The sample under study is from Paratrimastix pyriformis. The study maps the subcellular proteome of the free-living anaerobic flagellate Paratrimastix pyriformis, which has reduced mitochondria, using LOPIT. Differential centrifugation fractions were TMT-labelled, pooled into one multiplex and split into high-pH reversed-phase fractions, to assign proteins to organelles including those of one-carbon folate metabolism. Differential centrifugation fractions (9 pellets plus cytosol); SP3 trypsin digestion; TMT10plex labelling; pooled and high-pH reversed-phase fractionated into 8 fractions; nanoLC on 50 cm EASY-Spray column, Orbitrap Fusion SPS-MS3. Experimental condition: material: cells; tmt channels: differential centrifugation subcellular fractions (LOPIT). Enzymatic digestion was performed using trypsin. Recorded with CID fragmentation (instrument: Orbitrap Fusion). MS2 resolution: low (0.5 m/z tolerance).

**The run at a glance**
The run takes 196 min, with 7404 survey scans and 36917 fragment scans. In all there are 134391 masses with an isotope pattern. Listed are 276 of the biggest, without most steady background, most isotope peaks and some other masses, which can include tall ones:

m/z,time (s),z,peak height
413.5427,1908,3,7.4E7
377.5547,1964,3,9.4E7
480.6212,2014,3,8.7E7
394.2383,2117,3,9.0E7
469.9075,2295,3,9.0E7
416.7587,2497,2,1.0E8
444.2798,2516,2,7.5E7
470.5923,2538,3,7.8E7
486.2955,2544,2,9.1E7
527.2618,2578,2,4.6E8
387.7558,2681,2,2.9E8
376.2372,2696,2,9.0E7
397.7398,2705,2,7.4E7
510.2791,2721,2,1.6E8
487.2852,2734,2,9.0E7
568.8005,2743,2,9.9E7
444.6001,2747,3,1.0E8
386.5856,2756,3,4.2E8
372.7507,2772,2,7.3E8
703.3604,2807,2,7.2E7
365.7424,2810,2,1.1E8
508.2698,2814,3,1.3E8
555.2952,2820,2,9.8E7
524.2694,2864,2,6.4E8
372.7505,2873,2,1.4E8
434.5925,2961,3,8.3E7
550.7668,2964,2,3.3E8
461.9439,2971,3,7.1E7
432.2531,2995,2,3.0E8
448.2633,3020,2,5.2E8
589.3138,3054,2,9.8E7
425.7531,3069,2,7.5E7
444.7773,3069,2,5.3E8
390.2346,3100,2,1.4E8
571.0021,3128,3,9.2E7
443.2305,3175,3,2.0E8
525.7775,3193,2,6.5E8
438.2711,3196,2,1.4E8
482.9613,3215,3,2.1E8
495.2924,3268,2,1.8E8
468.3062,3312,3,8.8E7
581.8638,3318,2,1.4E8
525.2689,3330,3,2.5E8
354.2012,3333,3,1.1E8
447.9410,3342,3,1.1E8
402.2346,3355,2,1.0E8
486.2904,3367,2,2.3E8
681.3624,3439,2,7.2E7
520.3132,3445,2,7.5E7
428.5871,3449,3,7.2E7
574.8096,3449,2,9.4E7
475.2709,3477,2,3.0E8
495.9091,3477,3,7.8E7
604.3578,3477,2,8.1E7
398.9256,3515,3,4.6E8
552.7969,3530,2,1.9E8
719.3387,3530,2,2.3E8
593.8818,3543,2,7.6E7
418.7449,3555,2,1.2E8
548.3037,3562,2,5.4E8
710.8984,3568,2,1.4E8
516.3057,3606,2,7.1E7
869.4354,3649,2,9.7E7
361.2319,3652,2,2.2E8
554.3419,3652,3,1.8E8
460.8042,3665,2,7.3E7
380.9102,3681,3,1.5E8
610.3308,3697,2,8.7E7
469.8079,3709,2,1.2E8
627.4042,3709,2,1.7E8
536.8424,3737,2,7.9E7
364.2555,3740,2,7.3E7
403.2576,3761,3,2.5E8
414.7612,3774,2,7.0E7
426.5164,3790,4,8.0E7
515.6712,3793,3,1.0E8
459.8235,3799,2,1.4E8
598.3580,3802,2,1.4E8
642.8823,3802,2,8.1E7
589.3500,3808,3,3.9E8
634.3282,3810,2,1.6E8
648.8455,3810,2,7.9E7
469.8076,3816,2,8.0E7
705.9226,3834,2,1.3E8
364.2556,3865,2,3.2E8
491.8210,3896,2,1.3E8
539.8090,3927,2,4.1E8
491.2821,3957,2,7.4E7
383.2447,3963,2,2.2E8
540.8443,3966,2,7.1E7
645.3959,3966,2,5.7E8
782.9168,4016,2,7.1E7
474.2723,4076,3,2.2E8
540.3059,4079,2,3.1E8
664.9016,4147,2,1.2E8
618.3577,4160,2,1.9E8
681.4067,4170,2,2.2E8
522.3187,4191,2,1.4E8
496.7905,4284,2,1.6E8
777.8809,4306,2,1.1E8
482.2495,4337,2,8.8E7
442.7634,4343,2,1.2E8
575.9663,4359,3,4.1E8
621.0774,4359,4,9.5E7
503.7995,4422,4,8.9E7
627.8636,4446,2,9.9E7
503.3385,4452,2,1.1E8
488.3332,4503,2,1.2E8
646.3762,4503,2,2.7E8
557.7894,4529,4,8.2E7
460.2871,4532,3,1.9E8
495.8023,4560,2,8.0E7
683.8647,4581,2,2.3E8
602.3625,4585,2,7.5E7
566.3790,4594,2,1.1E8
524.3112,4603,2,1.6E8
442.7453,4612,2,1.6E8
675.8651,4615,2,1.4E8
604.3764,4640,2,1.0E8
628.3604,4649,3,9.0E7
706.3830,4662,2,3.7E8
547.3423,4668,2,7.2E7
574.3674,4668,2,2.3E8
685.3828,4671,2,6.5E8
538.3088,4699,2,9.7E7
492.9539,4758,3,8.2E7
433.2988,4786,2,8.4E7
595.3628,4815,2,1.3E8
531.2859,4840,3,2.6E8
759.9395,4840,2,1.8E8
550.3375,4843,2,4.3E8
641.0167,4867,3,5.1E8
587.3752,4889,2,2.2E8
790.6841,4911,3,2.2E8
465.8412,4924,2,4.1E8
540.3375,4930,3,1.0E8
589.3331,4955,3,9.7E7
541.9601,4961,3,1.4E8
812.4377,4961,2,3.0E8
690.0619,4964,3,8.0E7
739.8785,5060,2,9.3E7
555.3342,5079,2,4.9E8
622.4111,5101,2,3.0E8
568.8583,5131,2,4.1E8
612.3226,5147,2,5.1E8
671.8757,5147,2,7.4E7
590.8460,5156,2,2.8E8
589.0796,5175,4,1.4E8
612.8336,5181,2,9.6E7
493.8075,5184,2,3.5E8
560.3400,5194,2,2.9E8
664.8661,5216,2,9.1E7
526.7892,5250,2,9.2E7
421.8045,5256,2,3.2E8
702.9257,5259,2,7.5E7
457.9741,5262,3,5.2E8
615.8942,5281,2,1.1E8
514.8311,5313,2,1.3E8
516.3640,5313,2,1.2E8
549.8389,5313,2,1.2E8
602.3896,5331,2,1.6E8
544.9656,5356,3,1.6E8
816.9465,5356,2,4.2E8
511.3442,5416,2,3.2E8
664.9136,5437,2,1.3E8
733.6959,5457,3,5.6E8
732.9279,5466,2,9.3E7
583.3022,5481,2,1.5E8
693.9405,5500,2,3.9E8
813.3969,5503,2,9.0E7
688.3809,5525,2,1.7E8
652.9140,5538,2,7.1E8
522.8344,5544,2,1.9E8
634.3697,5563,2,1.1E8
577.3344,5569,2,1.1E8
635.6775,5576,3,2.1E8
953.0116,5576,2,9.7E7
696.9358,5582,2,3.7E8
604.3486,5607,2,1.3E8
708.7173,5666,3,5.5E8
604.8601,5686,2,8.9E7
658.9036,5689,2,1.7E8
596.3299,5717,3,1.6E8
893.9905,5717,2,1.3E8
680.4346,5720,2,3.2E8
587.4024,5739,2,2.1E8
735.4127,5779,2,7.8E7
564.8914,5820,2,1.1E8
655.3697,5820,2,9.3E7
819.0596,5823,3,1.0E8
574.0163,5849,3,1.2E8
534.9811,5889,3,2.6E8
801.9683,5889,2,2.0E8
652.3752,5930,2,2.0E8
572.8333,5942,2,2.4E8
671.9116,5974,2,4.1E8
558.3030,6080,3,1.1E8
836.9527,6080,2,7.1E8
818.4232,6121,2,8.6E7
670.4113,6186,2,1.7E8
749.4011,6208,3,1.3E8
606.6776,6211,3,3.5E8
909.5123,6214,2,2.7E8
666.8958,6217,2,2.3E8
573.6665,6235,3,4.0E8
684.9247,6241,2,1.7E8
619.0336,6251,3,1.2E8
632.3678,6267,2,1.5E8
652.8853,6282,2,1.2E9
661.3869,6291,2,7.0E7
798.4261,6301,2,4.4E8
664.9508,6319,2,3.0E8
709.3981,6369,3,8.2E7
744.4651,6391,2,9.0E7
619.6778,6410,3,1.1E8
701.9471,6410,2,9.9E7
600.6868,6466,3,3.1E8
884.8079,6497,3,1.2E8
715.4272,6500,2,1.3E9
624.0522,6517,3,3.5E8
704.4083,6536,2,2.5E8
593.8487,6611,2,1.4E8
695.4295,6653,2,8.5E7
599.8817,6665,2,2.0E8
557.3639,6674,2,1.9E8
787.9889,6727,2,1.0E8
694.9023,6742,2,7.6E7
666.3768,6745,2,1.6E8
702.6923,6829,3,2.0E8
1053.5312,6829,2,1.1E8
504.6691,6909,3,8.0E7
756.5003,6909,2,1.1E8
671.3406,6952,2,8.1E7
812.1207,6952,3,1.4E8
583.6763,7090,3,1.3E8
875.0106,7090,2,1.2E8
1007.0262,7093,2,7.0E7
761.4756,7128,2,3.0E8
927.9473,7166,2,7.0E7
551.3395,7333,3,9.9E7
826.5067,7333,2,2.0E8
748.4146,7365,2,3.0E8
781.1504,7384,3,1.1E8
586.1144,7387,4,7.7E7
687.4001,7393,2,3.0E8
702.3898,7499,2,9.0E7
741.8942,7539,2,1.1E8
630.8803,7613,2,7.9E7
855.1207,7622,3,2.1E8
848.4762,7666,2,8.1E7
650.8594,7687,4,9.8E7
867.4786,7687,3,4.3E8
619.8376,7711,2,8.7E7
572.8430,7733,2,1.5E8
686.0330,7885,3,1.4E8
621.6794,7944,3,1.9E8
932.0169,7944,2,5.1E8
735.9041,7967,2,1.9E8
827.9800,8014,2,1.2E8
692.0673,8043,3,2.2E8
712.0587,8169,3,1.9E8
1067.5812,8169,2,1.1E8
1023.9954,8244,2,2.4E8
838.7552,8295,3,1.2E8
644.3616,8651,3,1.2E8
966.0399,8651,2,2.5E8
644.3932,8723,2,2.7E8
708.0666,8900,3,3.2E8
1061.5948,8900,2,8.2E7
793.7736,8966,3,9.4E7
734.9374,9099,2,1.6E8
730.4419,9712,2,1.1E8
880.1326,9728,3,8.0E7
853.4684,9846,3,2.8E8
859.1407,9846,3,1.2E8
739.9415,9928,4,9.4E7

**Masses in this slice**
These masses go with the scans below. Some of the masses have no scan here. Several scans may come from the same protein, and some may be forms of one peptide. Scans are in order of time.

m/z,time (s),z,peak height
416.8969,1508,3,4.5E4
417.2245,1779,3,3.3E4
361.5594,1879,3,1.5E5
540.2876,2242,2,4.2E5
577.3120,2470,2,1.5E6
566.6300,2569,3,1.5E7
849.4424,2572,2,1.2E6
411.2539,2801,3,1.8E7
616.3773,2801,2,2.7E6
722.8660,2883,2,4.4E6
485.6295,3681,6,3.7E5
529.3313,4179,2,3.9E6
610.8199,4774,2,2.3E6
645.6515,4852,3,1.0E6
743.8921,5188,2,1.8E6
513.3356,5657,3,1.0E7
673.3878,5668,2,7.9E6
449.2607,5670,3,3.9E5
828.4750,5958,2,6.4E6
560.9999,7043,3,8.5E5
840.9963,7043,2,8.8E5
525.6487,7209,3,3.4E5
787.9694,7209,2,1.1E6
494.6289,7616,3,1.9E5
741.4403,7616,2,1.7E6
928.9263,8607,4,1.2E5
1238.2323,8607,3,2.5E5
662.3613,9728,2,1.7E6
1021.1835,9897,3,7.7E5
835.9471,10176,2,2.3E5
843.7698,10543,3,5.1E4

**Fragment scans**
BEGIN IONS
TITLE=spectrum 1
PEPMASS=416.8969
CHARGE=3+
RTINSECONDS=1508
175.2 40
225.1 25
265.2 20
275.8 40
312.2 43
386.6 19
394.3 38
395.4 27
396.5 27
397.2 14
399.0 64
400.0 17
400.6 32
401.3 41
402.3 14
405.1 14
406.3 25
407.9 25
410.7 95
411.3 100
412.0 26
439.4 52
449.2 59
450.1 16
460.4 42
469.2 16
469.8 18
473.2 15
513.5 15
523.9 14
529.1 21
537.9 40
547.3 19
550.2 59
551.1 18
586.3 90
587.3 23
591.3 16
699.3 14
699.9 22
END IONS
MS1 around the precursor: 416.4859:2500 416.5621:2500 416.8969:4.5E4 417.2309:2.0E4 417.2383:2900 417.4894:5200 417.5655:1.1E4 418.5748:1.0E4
Rank 1: (+229.16)-GNAGGLTHHR
Confidence in the match: 99%
Source protein: Large ribosomal subunit protein uL15 (PAPYR_1399, A0ABQ8UV06)
Ions assigned: 175.2 = y1 | 225.1 = y3^2+ | 275.8 = y4^2+ | 312.2 = y2 | 400.6 = b7^2+ | 401.3 = b2 | 402.3 = b2 isotope | 449.2 = y3 | 450.1 = y3 isotope | 469.2 = b8^2+ | 537.9 = b9^2+ | 550.2 = y4 | 551.1 = y4 isotope | 586.3 = b5 | 587.3 = b5 isotope | 699.3 = b6

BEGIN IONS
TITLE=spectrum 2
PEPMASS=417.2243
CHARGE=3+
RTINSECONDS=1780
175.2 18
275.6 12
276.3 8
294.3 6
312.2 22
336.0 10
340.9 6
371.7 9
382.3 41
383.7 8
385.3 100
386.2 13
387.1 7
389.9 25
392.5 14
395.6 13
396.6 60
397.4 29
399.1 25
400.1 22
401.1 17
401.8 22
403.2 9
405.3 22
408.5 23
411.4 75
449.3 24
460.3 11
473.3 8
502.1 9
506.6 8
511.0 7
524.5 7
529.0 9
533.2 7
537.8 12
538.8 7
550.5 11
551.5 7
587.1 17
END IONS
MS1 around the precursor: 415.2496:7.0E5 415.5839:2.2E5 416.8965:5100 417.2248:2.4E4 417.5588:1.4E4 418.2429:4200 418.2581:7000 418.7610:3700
Compared with scan 1, the neutral mass is about 0.98 Da heavier. The peaks in common include that scan's y1, y2, y3 and y4.
Rank 1: (+229.16)-GN(+0.98)AGGLTHHR
Confidence in the match: 90%
Source protein: Large ribosomal subunit protein uL15 (PAPYR_1399, A0ABQ8UV06)
Ions assigned: 175.2 = y1 | 312.2 = y2 | 385.3 = b2-NH3 | 386.2 = b2-NH3 isotope | 411.4 = precursor-H2O^3+ | 449.3 = y3 | 473.3 = b3 | 533.2 = y4-NH3 | 550.5 = y4

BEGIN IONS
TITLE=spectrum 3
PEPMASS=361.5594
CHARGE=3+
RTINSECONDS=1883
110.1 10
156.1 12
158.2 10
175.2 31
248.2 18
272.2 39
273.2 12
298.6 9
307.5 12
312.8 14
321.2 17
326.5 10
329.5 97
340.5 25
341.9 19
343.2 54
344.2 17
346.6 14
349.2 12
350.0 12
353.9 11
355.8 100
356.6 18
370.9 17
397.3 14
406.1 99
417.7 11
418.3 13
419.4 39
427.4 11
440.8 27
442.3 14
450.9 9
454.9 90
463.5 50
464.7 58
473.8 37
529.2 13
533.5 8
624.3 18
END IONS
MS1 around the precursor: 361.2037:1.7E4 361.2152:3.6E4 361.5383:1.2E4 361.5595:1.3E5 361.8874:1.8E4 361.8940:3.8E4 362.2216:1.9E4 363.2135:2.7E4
Rank 1: (+229.16)-RAPSVPAR
Confidence in the match: 90%
Source protein: Uncharacterized protein (PAPYR_8888, A0ABQ8U9Q1)
Ions assigned: 158.2 = y1-NH3 | 175.2 = y1 | 321.2 = b4^2+ | 343.2 = y3 | 349.2 = y7^2+ | 355.8 = precursor-H2O^3+ | 370.9 = b5^2+ | 419.4 = b6^2+ | 442.3 = y4 | 454.9 = b7^2+ | 529.2 = y5

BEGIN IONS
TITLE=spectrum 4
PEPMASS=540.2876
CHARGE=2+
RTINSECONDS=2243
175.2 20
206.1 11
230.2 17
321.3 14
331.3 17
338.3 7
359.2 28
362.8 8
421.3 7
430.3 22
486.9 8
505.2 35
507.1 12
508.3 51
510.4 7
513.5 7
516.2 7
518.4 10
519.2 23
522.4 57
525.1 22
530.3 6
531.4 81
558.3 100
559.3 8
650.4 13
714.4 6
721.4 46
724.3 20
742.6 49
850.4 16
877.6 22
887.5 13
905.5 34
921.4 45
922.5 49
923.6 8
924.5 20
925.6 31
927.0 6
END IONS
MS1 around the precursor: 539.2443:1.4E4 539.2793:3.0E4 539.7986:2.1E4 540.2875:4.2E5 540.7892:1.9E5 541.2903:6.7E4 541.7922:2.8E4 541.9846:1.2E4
Rank 1: (+229.16)-EAQPSYR
Confidence in the match: 98%
Source protein: E3 ubiquitin-protein ligase RGLG3 (PAPYR_2796, A0ABQ8UW09)
Ions assigned: 175.2 = y1 | 321.3 = y2-NH3 | 331.3 = a1 | 338.3 = y2 | 359.2 = b1 | 430.3 = b2 | 522.4 = y4 | 530.3 = a3 | 531.4 = precursor-H2O^2+ | 558.3 = b3 | 559.3 = b3 isotope | 650.4 = y5 | 714.4 = a5 | 721.4 = y6 | 724.3 = b5-H2O | 742.6 = b5 | 887.5 = b6-H2O | 905.5 = b6

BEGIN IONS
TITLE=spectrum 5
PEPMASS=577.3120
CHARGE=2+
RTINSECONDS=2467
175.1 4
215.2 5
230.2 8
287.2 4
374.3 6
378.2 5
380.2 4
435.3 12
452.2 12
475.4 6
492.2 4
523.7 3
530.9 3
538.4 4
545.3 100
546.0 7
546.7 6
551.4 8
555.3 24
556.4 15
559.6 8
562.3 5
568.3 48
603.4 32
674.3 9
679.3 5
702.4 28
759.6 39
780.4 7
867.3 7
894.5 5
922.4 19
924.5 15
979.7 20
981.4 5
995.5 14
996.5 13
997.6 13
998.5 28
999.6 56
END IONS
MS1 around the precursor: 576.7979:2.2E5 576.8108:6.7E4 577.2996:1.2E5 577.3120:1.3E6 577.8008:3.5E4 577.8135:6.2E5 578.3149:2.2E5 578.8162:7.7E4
Rank 1: (+229.16)-GSTQVGYGR
Confidence in the match: 99%
Source protein: Large ribosomal subunit protein uL15 (PAPYR_1399, A0ABQ8UV06)
Ions assigned: 175.1 = y1 | 215.2 = y2-NH3 | 287.2 = b1 | 374.3 = b2 | 378.2 = y3-NH3 | 435.3 = y4-NH3 | 452.2 = y4 | 475.4 = b3 | 551.4 = y5 | 568.3 = precursor-H2O^2+ | 603.4 = b4 | 674.3 = a5 | 679.3 = y6 | 702.4 = b5 | 759.6 = b6 | 780.4 = y7 | 867.3 = y8 | 894.5 = a7 | 922.4 = b7 | 979.7 = b8

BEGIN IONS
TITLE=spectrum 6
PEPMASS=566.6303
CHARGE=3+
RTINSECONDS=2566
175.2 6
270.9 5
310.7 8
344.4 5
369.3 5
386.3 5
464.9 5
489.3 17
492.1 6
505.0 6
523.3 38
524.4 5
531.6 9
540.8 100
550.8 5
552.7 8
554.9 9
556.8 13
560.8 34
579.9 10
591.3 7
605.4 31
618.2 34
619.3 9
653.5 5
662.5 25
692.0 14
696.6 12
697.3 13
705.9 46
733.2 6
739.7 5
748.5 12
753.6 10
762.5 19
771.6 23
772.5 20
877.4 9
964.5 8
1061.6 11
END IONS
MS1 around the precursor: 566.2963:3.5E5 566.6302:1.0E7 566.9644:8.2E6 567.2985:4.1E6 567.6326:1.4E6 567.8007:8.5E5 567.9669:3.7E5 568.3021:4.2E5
Rank 1: (+229.16)-RPGPPSGSDENSLR
Confidence in the match: 99%
Source protein: Eukaryotic translation initiation factor (PAPYR_2185, A0ABQ8UW51)
Ions assigned: 175.2 = y1 | 270.9 = b3^2+ | 386.3 = b1 | 489.3 = y4 | 523.3 = b3-NH3 | 524.4 = b3-NH3 isotope | 531.6 = y10^2+ or b9-H2O^2+ | 540.8 = b9^2+ | 560.8 = precursor-H2O^3+ | 579.9 = y11^2+ | 605.4 = b10^2+ | 618.2 = y5 | 619.3 = y5 isotope | 653.5 = b11-H2O^2+ | 662.5 = b11^2+ | 697.3 = b12-NH3^2+ or b12-H2O^2+ | 705.9 = b12^2+ | 733.2 = y6 | 753.6 = b13-H2O^2+ | 762.5 = b13^2+ | 877.4 = y8 | 964.5 = y9 | 1061.6 = y10

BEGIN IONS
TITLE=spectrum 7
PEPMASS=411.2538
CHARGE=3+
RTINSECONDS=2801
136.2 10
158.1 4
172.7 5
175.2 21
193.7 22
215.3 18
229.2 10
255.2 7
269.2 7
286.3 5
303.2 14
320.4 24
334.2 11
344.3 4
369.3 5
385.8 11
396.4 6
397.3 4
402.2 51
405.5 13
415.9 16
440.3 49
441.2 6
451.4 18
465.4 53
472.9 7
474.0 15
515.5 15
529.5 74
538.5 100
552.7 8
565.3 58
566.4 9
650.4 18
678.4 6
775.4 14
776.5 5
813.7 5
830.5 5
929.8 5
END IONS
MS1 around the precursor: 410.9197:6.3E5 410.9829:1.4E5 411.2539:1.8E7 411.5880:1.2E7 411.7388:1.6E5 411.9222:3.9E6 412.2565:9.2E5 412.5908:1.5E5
Rank 1: (+229.16)-RAPLYVQR
Confidence in the match: 99%
Source protein: Template-activating factor I (PAPYR_10315, A0ABQ8U934)
Ions assigned: 136.2 = Y immonium | 158.1 = y1-NH3 | 175.2 = y1 | 193.7 = b1^2+ | 229.2 = b2^2+ | 286.3 = y2-NH3 | 303.2 = y2 | 334.2 = b4^2+ | 402.2 = y3 | 405.5 = precursor-H2O^3+ | 415.9 = b5^2+ | 440.3 = b2-NH3 | 441.2 = b2-NH3 isotope | 465.4 = b6^2+ | 529.5 = b7^2+ | 565.3 = y4 | 566.4 = y4 isotope | 678.4 = y5 | 775.4 = y6 | 776.5 = y6 isotope | 830.5 = b5 | 929.8 = b6

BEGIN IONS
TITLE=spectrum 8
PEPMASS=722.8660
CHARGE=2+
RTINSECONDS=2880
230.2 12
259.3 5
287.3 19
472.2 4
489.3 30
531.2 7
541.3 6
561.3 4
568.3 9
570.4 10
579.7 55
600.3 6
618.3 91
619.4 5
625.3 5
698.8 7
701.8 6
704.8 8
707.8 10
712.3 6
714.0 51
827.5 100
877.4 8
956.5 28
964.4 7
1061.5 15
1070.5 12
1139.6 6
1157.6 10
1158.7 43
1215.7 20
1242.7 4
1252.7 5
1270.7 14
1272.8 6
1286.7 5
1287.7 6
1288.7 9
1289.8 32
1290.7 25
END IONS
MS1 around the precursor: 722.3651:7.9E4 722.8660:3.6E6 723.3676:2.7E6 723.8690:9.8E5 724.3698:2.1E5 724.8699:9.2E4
Compared with scan 6, the neutral mass is about 253.15 Da lighter. Recurring here: scan 6's y4, y5, y8, y9, y10 and y11^2+.
Rank 1: (+229.16)-GPPSGSDENSLR
Confidence in the match: 99%
Source protein: Eukaryotic translation initiation factor (PAPYR_2185, A0ABQ8UW51)
Ions assigned: 259.3 = a1 | 287.3 = b1 | 472.2 = y4-NH3 | 489.3 = y4 | 531.2 = y10^2+ | 568.3 = b4 | 579.7 = y11^2+ | 600.3 = y5-H2O | 618.3 = y5 | 619.4 = y5 isotope | 625.3 = b5 | 712.3 = b6 | 714.0 = precursor-H2O^2+ | 827.5 = b7 | 877.4 = y8 | 956.5 = b8 | 964.4 = y9 | 1061.5 = y10 | 1070.5 = b9 | 1139.6 = b10-H2O | 1157.6 = b10 | 1158.7 = y11 | 1242.7 = a11 | 1252.7 = b11-H2O | 1270.7 = b11

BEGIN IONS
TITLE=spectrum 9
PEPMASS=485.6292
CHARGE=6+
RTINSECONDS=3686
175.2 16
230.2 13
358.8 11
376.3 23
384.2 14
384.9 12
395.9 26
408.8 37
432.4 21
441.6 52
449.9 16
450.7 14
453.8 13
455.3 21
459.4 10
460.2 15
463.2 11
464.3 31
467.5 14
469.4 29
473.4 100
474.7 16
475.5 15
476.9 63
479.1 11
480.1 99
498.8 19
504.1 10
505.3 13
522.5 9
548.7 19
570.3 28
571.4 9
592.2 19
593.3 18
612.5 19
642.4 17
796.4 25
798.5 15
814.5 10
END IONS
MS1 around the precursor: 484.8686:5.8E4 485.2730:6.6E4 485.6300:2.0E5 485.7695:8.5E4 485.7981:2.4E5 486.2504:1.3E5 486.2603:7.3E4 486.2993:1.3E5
Rank 1: no confident match

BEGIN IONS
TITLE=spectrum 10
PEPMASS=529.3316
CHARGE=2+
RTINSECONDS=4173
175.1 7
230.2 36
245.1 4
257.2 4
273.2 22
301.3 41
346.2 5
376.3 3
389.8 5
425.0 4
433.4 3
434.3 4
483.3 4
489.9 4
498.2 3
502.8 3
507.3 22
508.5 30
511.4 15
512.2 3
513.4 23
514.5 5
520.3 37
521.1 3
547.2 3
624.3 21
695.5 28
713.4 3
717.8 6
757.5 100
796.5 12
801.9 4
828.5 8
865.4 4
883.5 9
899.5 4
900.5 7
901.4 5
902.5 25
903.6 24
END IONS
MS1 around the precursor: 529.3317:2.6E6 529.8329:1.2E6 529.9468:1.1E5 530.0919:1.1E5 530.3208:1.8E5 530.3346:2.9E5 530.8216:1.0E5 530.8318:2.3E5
Rank 1: (+229.16)-APLLATSR
Confidence in the match: 99%
Source protein: Eukaryotic translation initiation factor (PAPYR_2185, A0ABQ8UW51)
Ions assigned: 175.1 = y1 | 245.1 = y2-NH3 | 273.2 = a1 | 301.3 = b1 | 346.2 = y3-NH3 | 434.3 = y4 | 483.3 = a3 | 511.4 = b3 | 512.2 = b3 isotope | 520.3 = precursor-H2O^2+ | 547.2 = y5 | 624.3 = b4 | 695.5 = b5 | 757.5 = y7 | 796.5 = b6 | 883.5 = b7

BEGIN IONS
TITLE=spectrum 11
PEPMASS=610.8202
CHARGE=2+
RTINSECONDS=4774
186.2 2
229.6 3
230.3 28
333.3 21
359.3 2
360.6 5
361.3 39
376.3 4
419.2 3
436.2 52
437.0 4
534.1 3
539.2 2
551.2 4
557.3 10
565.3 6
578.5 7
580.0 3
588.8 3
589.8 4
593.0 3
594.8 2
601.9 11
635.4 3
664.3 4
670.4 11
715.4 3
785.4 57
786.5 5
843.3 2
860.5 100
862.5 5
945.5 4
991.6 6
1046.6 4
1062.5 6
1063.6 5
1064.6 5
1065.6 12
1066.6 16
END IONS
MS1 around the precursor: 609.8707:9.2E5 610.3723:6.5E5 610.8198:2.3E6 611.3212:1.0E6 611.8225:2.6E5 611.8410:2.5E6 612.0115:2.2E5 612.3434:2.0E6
Rank 1: (+229.16)-MPVIDC(+57.02)TR
Confidence in the match: 99%
Source protein: Large ribosomal subunit protein uL15 (PAPYR_1399, A0ABQ8UV06)
Ions assigned: 333.3 = a1 | 361.3 = b1 | 419.2 = y3-NH3 | 436.2 = y3 | 437.0 = y3 isotope | 539.2 = b3-H2O | 551.2 = y4 | 557.3 = b3 | 601.9 = precursor-H2O^2+ | 664.3 = y5 | 670.4 = b4 | 785.4 = b5 | 786.5 = b5 isotope | 860.5 = y7 | 945.5 = b6 | 1046.6 = b7

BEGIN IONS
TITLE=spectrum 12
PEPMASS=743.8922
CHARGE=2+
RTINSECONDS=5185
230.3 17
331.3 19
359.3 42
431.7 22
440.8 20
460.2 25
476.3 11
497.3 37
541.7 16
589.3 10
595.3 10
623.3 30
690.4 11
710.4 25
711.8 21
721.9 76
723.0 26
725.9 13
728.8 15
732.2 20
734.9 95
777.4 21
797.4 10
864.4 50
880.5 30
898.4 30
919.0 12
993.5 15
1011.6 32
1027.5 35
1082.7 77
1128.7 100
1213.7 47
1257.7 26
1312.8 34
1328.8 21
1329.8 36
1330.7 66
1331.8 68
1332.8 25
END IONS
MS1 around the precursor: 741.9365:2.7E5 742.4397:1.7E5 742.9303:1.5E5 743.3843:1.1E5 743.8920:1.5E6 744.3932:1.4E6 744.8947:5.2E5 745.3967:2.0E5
Rank 1: (+229.16)-ETYSSTLAMVR
Confidence in the match: 99%
Source protein: Glutathione synthetase (PAPYR_1875, A0ABQ8URH2)
Ions assigned: 331.3 = a1 | 359.3 = b1 | 460.2 = b2 | 476.3 = y4 | 589.3 = y5 | 595.3 = a3 | 623.3 = b3 | 690.4 = y6 | 710.4 = b4 | 734.9 = precursor-H2O^2+ | 777.4 = y7 | 797.4 = b5 | 864.4 = y8 | 880.5 = b6-H2O | 898.4 = b6 | 993.5 = b7-H2O | 1011.6 = b7 | 1027.5 = y9 | 1082.7 = b8 | 1128.7 = y10 | 1213.7 = b9 | 1312.8 = b10

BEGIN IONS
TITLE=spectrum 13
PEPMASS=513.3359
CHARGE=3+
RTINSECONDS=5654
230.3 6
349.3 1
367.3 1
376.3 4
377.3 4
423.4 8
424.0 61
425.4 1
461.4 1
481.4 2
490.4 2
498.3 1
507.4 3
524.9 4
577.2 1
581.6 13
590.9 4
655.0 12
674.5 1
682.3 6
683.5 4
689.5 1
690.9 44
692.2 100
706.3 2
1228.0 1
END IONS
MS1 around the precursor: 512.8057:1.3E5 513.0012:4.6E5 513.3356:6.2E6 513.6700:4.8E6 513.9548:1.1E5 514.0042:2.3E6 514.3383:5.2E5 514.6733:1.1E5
Rank 1: (+229.16)-FLSDLK(+229.16)K(+229.16)
Confidence in the match: 99%
Source protein: Template-activating factor I (PAPYR_10315, A0ABQ8U934)
Ions assigned: 349.3 = a1 | 376.3 = y1 | 377.3 = b1 | 424.0 = y3^2+ | 490.4 = b2 | 507.4 = precursor-H2O^3+ | 524.9 = y5^2+ | 581.6 = y6^2+ | 692.2 = b4

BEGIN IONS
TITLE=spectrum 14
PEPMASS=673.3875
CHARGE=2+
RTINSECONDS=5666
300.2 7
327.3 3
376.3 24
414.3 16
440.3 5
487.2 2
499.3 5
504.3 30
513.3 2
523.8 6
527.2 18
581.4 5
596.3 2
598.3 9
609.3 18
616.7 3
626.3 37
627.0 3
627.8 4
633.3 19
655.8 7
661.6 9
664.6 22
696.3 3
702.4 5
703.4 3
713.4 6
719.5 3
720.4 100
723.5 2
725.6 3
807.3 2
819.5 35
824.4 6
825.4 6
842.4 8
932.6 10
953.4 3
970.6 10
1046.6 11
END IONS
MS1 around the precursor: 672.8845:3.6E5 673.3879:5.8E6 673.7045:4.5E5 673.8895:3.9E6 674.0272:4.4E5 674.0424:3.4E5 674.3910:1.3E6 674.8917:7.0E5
Rank 1: LWNLVSEQK(+229.16)
Confidence in the match: 99%
Source protein: Large ribosomal subunit protein uL15 (PAPYR_1399, A0ABQ8UV06)
Ions assigned: 300.2 = b2 | 376.3 = y1 | 414.3 = b3 | 487.2 = y2-NH3 | 499.3 = a4 | 504.3 = y2 | 523.8 = y7^2+ | 527.2 = b4 | 609.3 = b5-NH3 | 626.3 = b5 | 633.3 = y3 | 664.6 = precursor-H2O^2+ | 696.3 = b6-NH3 | 702.4 = y4-H2O | 713.4 = b6 | 720.4 = y4 | 819.5 = y5 | 824.4 = b7-H2O | 825.4 = b7-NH3 | 842.4 = b7 | 932.6 = y6 | 953.4 = b8-NH3 | 970.6 = b8 | 1046.6 = y7

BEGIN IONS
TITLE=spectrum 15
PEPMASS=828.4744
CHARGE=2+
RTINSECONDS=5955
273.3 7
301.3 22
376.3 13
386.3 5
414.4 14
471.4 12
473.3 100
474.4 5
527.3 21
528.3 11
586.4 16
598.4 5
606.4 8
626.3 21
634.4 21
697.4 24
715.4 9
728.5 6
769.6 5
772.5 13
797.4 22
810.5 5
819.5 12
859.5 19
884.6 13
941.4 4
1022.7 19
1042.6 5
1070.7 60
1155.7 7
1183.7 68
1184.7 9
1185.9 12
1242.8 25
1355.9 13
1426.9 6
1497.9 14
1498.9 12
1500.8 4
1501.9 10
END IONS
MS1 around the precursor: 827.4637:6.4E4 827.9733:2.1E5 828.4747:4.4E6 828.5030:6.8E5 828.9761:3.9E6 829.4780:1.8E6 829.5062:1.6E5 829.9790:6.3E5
Rank 1: unidentified

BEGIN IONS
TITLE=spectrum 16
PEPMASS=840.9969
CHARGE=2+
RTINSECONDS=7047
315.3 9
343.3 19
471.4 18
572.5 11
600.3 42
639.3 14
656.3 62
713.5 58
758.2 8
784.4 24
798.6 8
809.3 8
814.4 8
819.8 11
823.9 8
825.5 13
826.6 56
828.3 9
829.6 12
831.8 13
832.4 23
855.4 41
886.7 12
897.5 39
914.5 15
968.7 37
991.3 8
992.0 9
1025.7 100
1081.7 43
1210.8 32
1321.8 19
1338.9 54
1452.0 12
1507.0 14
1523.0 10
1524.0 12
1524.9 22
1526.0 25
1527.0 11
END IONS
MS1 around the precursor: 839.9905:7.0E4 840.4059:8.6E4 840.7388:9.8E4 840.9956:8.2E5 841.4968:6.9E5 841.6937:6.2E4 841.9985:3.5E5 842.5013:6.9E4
Rank 1: (+229.16)-IQELLAQPGVVER
Confidence in the match: 99%
Source protein: Glutathione synthetase (PAPYR_1875, A0ABQ8URH2)
Ions assigned: 315.3 = a1 | 343.3 = b1 | 471.4 = b2 | 572.5 = a3 | 600.3 = b3 | 656.3 = y6 | 713.5 = b4 | 784.4 = y7 | 798.6 = a5 | 826.6 = b5 | 832.4 = precursor-H2O^2+ | 855.4 = y8 | 897.5 = b6 | 968.7 = y9 | 1025.7 = b7 | 1081.7 = y10 | 1210.8 = y11 | 1321.8 = y12-NH3 | 1338.9 = y12 | 1507.0 = b12

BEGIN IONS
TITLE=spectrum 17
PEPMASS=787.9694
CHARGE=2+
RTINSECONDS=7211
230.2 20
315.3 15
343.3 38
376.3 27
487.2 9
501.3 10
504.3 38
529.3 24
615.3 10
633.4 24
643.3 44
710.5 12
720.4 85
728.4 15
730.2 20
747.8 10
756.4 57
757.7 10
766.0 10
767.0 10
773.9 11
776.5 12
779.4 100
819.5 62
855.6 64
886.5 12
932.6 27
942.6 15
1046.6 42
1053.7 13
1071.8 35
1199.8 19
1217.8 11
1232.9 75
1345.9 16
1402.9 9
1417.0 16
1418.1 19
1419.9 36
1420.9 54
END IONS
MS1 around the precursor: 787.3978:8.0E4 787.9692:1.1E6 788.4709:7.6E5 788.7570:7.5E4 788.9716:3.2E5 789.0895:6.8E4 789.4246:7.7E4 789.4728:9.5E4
Compared with scan 14, the neutral mass is about 229.16 Da heavier. Recurring here: scan 14's y1, y2, y3, y4, y5, y6 and y7. Shifted by that mass: that scan's b2 to 529.3, b3 to 643.3, b4 to 756.4, b5 to 855.6, b6 to 942.6.
Rank 1: (+229.16)-LWNLVSEQK(+229.16)
Confidence in the match: 99%
Source protein: Large ribosomal subunit protein uL15 (PAPYR_1399, A0ABQ8UV06)
Ions assigned: 315.3 = a1 | 343.3 = b1 | 376.3 = y1 | 487.2 = y2-NH3 | 501.3 = a2 | 504.3 = y2 | 529.3 = b2 | 615.3 = a3 or y3-H2O | 633.4 = y3 | 643.3 = b3 | 720.4 = y4 | 756.4 = b4 | 779.4 = precursor-H2O^2+ | 819.5 = y5 | 855.6 = b5 | 932.6 = y6 | 942.6 = b6 | 1046.6 = y7 | 1053.7 = b7-H2O | 1071.8 = b7 | 1199.8 = b8 | 1232.9 = y8

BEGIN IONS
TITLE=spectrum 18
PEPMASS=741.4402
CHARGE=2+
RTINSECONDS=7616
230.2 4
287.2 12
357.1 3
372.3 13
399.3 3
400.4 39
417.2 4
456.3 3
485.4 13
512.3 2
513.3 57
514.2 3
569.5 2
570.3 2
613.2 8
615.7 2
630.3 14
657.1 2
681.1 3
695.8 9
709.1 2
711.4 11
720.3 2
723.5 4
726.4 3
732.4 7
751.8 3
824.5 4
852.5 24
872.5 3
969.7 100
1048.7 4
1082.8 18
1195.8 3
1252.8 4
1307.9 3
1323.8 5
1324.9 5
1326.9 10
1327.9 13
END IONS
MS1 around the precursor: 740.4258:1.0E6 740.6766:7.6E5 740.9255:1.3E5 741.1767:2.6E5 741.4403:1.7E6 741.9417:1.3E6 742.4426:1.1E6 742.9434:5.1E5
Rank 1: (+229.16)-GLLPEIPVC(+57.02)VR
Confidence in the match: 99%
Source protein: Large ribosomal subunit protein uL15 (PAPYR_1399, A0ABQ8UV06)
Ions assigned: 287.2 = b1 | 372.3 = a2 | 400.4 = b2 | 417.2 = y3-NH3 | 485.4 = a3 or y8^2+ | 513.3 = b3 | 514.2 = b3 isotope | 613.2 = y5-NH3 | 630.3 = y5 | 711.4 = a5 | 726.4 = y6-NH3 | 732.4 = precursor-H2O^2+ | 824.5 = a6 | 852.5 = b6 | 872.5 = y7 | 969.7 = y8 | 1048.7 = b8 | 1082.8 = y9 | 1195.8 = y10 | 1307.9 = b10

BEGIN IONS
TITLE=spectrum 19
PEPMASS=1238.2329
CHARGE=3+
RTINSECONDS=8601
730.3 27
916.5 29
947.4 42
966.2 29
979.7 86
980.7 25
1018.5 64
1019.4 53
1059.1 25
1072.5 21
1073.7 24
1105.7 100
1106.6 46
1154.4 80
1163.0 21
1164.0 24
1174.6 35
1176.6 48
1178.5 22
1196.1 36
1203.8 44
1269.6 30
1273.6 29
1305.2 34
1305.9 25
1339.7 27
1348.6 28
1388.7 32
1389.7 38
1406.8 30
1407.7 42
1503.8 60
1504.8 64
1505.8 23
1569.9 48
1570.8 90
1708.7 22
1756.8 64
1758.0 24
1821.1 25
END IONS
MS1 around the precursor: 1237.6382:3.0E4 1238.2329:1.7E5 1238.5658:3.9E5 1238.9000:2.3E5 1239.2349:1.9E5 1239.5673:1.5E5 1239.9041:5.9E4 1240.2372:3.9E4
Rank 1: (+229.16)-EEELGEEEVDDGFLHWYTEASPSELSMQAR
Confidence in the match: 99%
Source protein: Template-activating factor I (PAPYR_10315, A0ABQ8U934)
Ions assigned: 730.3 = b4 | 916.5 = b6 | 947.4 = y16^2+ | 979.7 = b15^2+ | 1018.5 = y9 | 1019.4 = y9 isotope | 1072.5 = b16^2+ | 1105.7 = y10 or y19^2+ | 1154.4 = b17^2+ | 1163.0 = y20^2+ | 1174.6 = b8 | 1176.6 = y11 | 1269.6 = b19^2+ | 1273.6 = b9 | 1305.9 = y12 | 1348.6 = b21^2+ | 1388.7 = b10 | 1406.8 = y13 | 1503.8 = b11 | 1504.8 = b24^2+ | 1569.9 = y14

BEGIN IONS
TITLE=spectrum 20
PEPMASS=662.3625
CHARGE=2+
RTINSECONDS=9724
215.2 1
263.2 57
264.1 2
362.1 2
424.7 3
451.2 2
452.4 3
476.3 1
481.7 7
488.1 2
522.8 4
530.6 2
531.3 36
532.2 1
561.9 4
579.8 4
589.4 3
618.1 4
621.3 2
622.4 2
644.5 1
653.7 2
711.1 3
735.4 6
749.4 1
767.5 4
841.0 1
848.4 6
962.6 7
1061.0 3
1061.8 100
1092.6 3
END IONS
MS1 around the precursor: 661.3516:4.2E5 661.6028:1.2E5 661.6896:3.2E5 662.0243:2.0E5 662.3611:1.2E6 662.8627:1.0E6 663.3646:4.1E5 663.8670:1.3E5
Rank 1: (+229.16)-DFSGVINVPF
Confidence in the match: 85%
Source protein: Glutathione synthetase (PAPYR_1875, A0ABQ8URH2)
Ions assigned: 263.2 = y2 | 362.1 = y3 | 476.3 = y4 | 589.4 = y5 | 618.1 = b4-H2O | 735.4 = b5 | 848.4 = b6 | 1061.8 = b8

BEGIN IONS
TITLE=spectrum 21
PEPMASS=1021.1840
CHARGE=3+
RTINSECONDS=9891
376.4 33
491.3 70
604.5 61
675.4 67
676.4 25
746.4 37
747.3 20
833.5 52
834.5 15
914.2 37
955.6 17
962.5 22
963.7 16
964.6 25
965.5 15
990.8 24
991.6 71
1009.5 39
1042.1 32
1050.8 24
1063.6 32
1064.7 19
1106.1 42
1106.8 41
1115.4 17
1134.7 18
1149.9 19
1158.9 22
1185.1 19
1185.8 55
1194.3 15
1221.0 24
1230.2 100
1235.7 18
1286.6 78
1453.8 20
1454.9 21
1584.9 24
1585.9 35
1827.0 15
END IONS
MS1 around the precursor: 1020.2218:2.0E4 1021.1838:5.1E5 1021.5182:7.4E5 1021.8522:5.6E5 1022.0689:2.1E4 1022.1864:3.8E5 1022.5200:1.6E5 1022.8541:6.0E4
Rank 1: no peptide assigned

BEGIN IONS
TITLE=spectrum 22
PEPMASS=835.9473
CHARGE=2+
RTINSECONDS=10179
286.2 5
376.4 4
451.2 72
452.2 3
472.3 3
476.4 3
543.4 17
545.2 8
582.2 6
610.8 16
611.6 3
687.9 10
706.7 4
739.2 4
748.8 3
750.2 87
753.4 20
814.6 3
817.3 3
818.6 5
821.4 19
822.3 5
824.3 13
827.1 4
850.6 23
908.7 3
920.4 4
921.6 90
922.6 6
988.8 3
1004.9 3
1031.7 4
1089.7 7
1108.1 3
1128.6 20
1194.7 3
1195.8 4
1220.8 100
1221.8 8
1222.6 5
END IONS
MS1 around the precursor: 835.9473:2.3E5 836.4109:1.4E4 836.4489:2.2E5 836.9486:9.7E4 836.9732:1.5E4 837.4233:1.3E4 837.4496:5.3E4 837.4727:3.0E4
Rank 1: (+229.16)-EIAPPLAPAMPGMF
Confidence in the match: 99%
Source protein: E3 ubiquitin-protein ligase RGLG3 (PAPYR_2796, A0ABQ8UW09)
Ions assigned: 451.2 = y4 | 452.2 = y4 isotope | 472.3 = b2 | 543.4 = b3 | 582.2 = y5 | 750.2 = y7 | 821.4 = y8 | 822.3 = y8 isotope | 827.1 = precursor-H2O^2+ | 850.6 = b6 | 921.6 = b7 | 922.6 = b7 isotope | 1031.7 = y10 | 1089.7 = b9 | 1128.6 = y11 | 1220.8 = b10 | 1221.8 = b10 isotope

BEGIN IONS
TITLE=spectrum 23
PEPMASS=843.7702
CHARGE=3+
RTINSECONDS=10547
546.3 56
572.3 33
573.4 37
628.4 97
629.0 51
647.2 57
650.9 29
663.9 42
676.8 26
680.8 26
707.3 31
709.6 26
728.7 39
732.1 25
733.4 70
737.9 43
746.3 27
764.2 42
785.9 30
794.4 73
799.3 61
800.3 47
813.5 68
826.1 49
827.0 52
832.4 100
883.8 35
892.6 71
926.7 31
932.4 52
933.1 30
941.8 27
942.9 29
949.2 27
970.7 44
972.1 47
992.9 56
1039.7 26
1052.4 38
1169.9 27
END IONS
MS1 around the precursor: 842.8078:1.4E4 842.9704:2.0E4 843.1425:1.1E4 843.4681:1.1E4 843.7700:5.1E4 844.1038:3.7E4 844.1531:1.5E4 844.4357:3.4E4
Rank 1: (+229.16)-AAELVEDLNAAEAAWVTWQGR
Confidence in the match: 60%
Source protein: Heterotrimeric G-protein (PAPYR_466, A0ABQ8UWC7), if the peptide is right
Ions assigned: 546.3 = y4 | 628.4 = b10^2+ | 647.2 = y5 | 663.9 = b11^2+ | 728.7 = b12^2+ | 746.3 = y6 | 764.2 = b13^2+ | 799.3 = b14^2+ | 892.6 = b15^2+ | 932.4 = y7 | 941.8 = b16^2+ | 992.9 = b17^2+

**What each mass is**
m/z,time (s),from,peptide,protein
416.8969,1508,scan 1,(+229.16)-GNAGGLTHHR,Large ribosomal subunit protein uL15 (A0ABQ8UV06)
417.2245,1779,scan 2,(+229.16)-GN(+0.98)AGGLTHHR,Large ribosomal subunit protein uL15 (A0ABQ8UV06)
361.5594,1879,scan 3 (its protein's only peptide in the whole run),(+229.16)-RAPSVPAR,Uncharacterized protein (A0ABQ8U9Q1) (rests on one peptide)
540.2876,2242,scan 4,(+229.16)-EAQPSYR,E3 ubiquitin-protein ligase RGLG3 (A0ABQ8UW09)
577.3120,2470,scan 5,(+229.16)-GSTQVGYGR,Large ribosomal subunit protein uL15 (A0ABQ8UV06)
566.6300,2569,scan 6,(+229.16)-RPGPPSGSDENSLR,Eukaryotic translation initiation factor (A0ABQ8UW51)
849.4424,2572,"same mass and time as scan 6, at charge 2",(+229.16)-RPGPPSGSDENSLR,Eukaryotic translation initiation factor (A0ABQ8UW51)
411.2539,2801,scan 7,(+229.16)-RAPLYVQR,Template-activating factor I (A0ABQ8U934)
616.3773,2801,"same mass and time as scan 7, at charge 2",(+229.16)-RAPLYVQR,Template-activating factor I (A0ABQ8U934)
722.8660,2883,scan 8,(+229.16)-GPPSGSDENSLR,Eukaryotic translation initiation factor (A0ABQ8UW51)
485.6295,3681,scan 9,unlabelled,-
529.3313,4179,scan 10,(+229.16)-APLLATSR,Eukaryotic translation initiation factor (A0ABQ8UW51)
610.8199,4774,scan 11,(+229.16)-MPVIDC(+57.02)TR,Large ribosomal subunit protein uL15 (A0ABQ8UV06)
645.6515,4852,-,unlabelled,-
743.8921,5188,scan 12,(+229.16)-ETYSSTLAMVR,Glutathione synthetase (A0ABQ8URH2)
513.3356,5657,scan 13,(+229.16)-FLSDLK(+229.16)K(+229.16),Template-activating factor I (A0ABQ8U934)
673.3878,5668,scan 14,LWNLVSEQK(+229.16),Large ribosomal subunit protein uL15 (A0ABQ8UV06)
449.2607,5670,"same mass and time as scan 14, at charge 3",LWNLVSEQK(+229.16),Large ribosomal subunit protein uL15 (A0ABQ8UV06)
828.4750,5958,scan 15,unlabelled,-
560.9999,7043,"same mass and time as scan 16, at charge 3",(+229.16)-IQELLAQPGVVER,Glutathione synthetase (A0ABQ8URH2)
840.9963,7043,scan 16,(+229.16)-IQELLAQPGVVER,Glutathione synthetase (A0ABQ8URH2)
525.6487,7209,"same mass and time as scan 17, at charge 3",(+229.16)-LWNLVSEQK(+229.16),Large ribosomal subunit protein uL15 (A0ABQ8UV06)
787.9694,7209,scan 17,(+229.16)-LWNLVSEQK(+229.16),Large ribosomal subunit protein uL15 (A0ABQ8UV06)
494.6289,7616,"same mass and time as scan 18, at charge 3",(+229.16)-GLLPEIPVC(+57.02)VR,Large ribosomal subunit protein uL15 (A0ABQ8UV06)
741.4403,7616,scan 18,(+229.16)-GLLPEIPVC(+57.02)VR,Large ribosomal subunit protein uL15 (A0ABQ8UV06)
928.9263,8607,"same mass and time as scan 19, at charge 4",(+229.16)-EEELGEEEVDDGFLHWYTEASPSELSMQAR,Template-activating factor I (A0ABQ8U934)
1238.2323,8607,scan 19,(+229.16)-EEELGEEEVDDGFLHWYTEASPSELSMQAR,Template-activating factor I (A0ABQ8U934)
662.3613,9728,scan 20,(+229.16)-DFSGVINVPF,Glutathione synthetase (A0ABQ8URH2)
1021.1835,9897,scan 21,unlabelled,-
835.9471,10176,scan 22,(+229.16)-EIAPPLAPAMPGMF,E3 ubiquitin-protein ligase RGLG3 (A0ABQ8UW09)
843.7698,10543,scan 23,(+229.16)-AAELVEDLNAAEAAWVTWQGR (uncertain),"Heterotrimeric G-protein (A0ABQ8UWC7), if the peptide is right"

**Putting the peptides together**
- Scans 1, 2, 5, 11, 14, 17 and 18: 5 peptides of Large ribosomal subunit protein uL15 (PAPYR_1399, A0ABQ8UV06). These scans cover residues 169-177, 189-198, 234-242, 251-258 and 268-278 of its 315 residues.
- Scans 4 and 22: 2 peptides of E3 ubiquitin-protein ligase RGLG3 (PAPYR_2796, A0ABQ8UW09). These scans cover residues 294-300 and 326-339 of its 339 residues.
- Scans 6, 8 and 10: 3 peptides of Eukaryotic translation initiation factor (PAPYR_2185, A0ABQ8UW51). These scans cover residues 167-174 and 222-235 of its 311 residues.
- Scans 7, 13 and 19: 3 peptides of Template-activating factor I (PAPYR_10315, A0ABQ8U934). These scans cover residues 57-64 and 183-219 of its 255 residues.
- Scans 12, 16 and 20: 3 peptides of Glutathione synthetase (PAPYR_1875, A0ABQ8URH2). These scans cover residues 22-31, 365-377 and 402-412 of its 598 residues.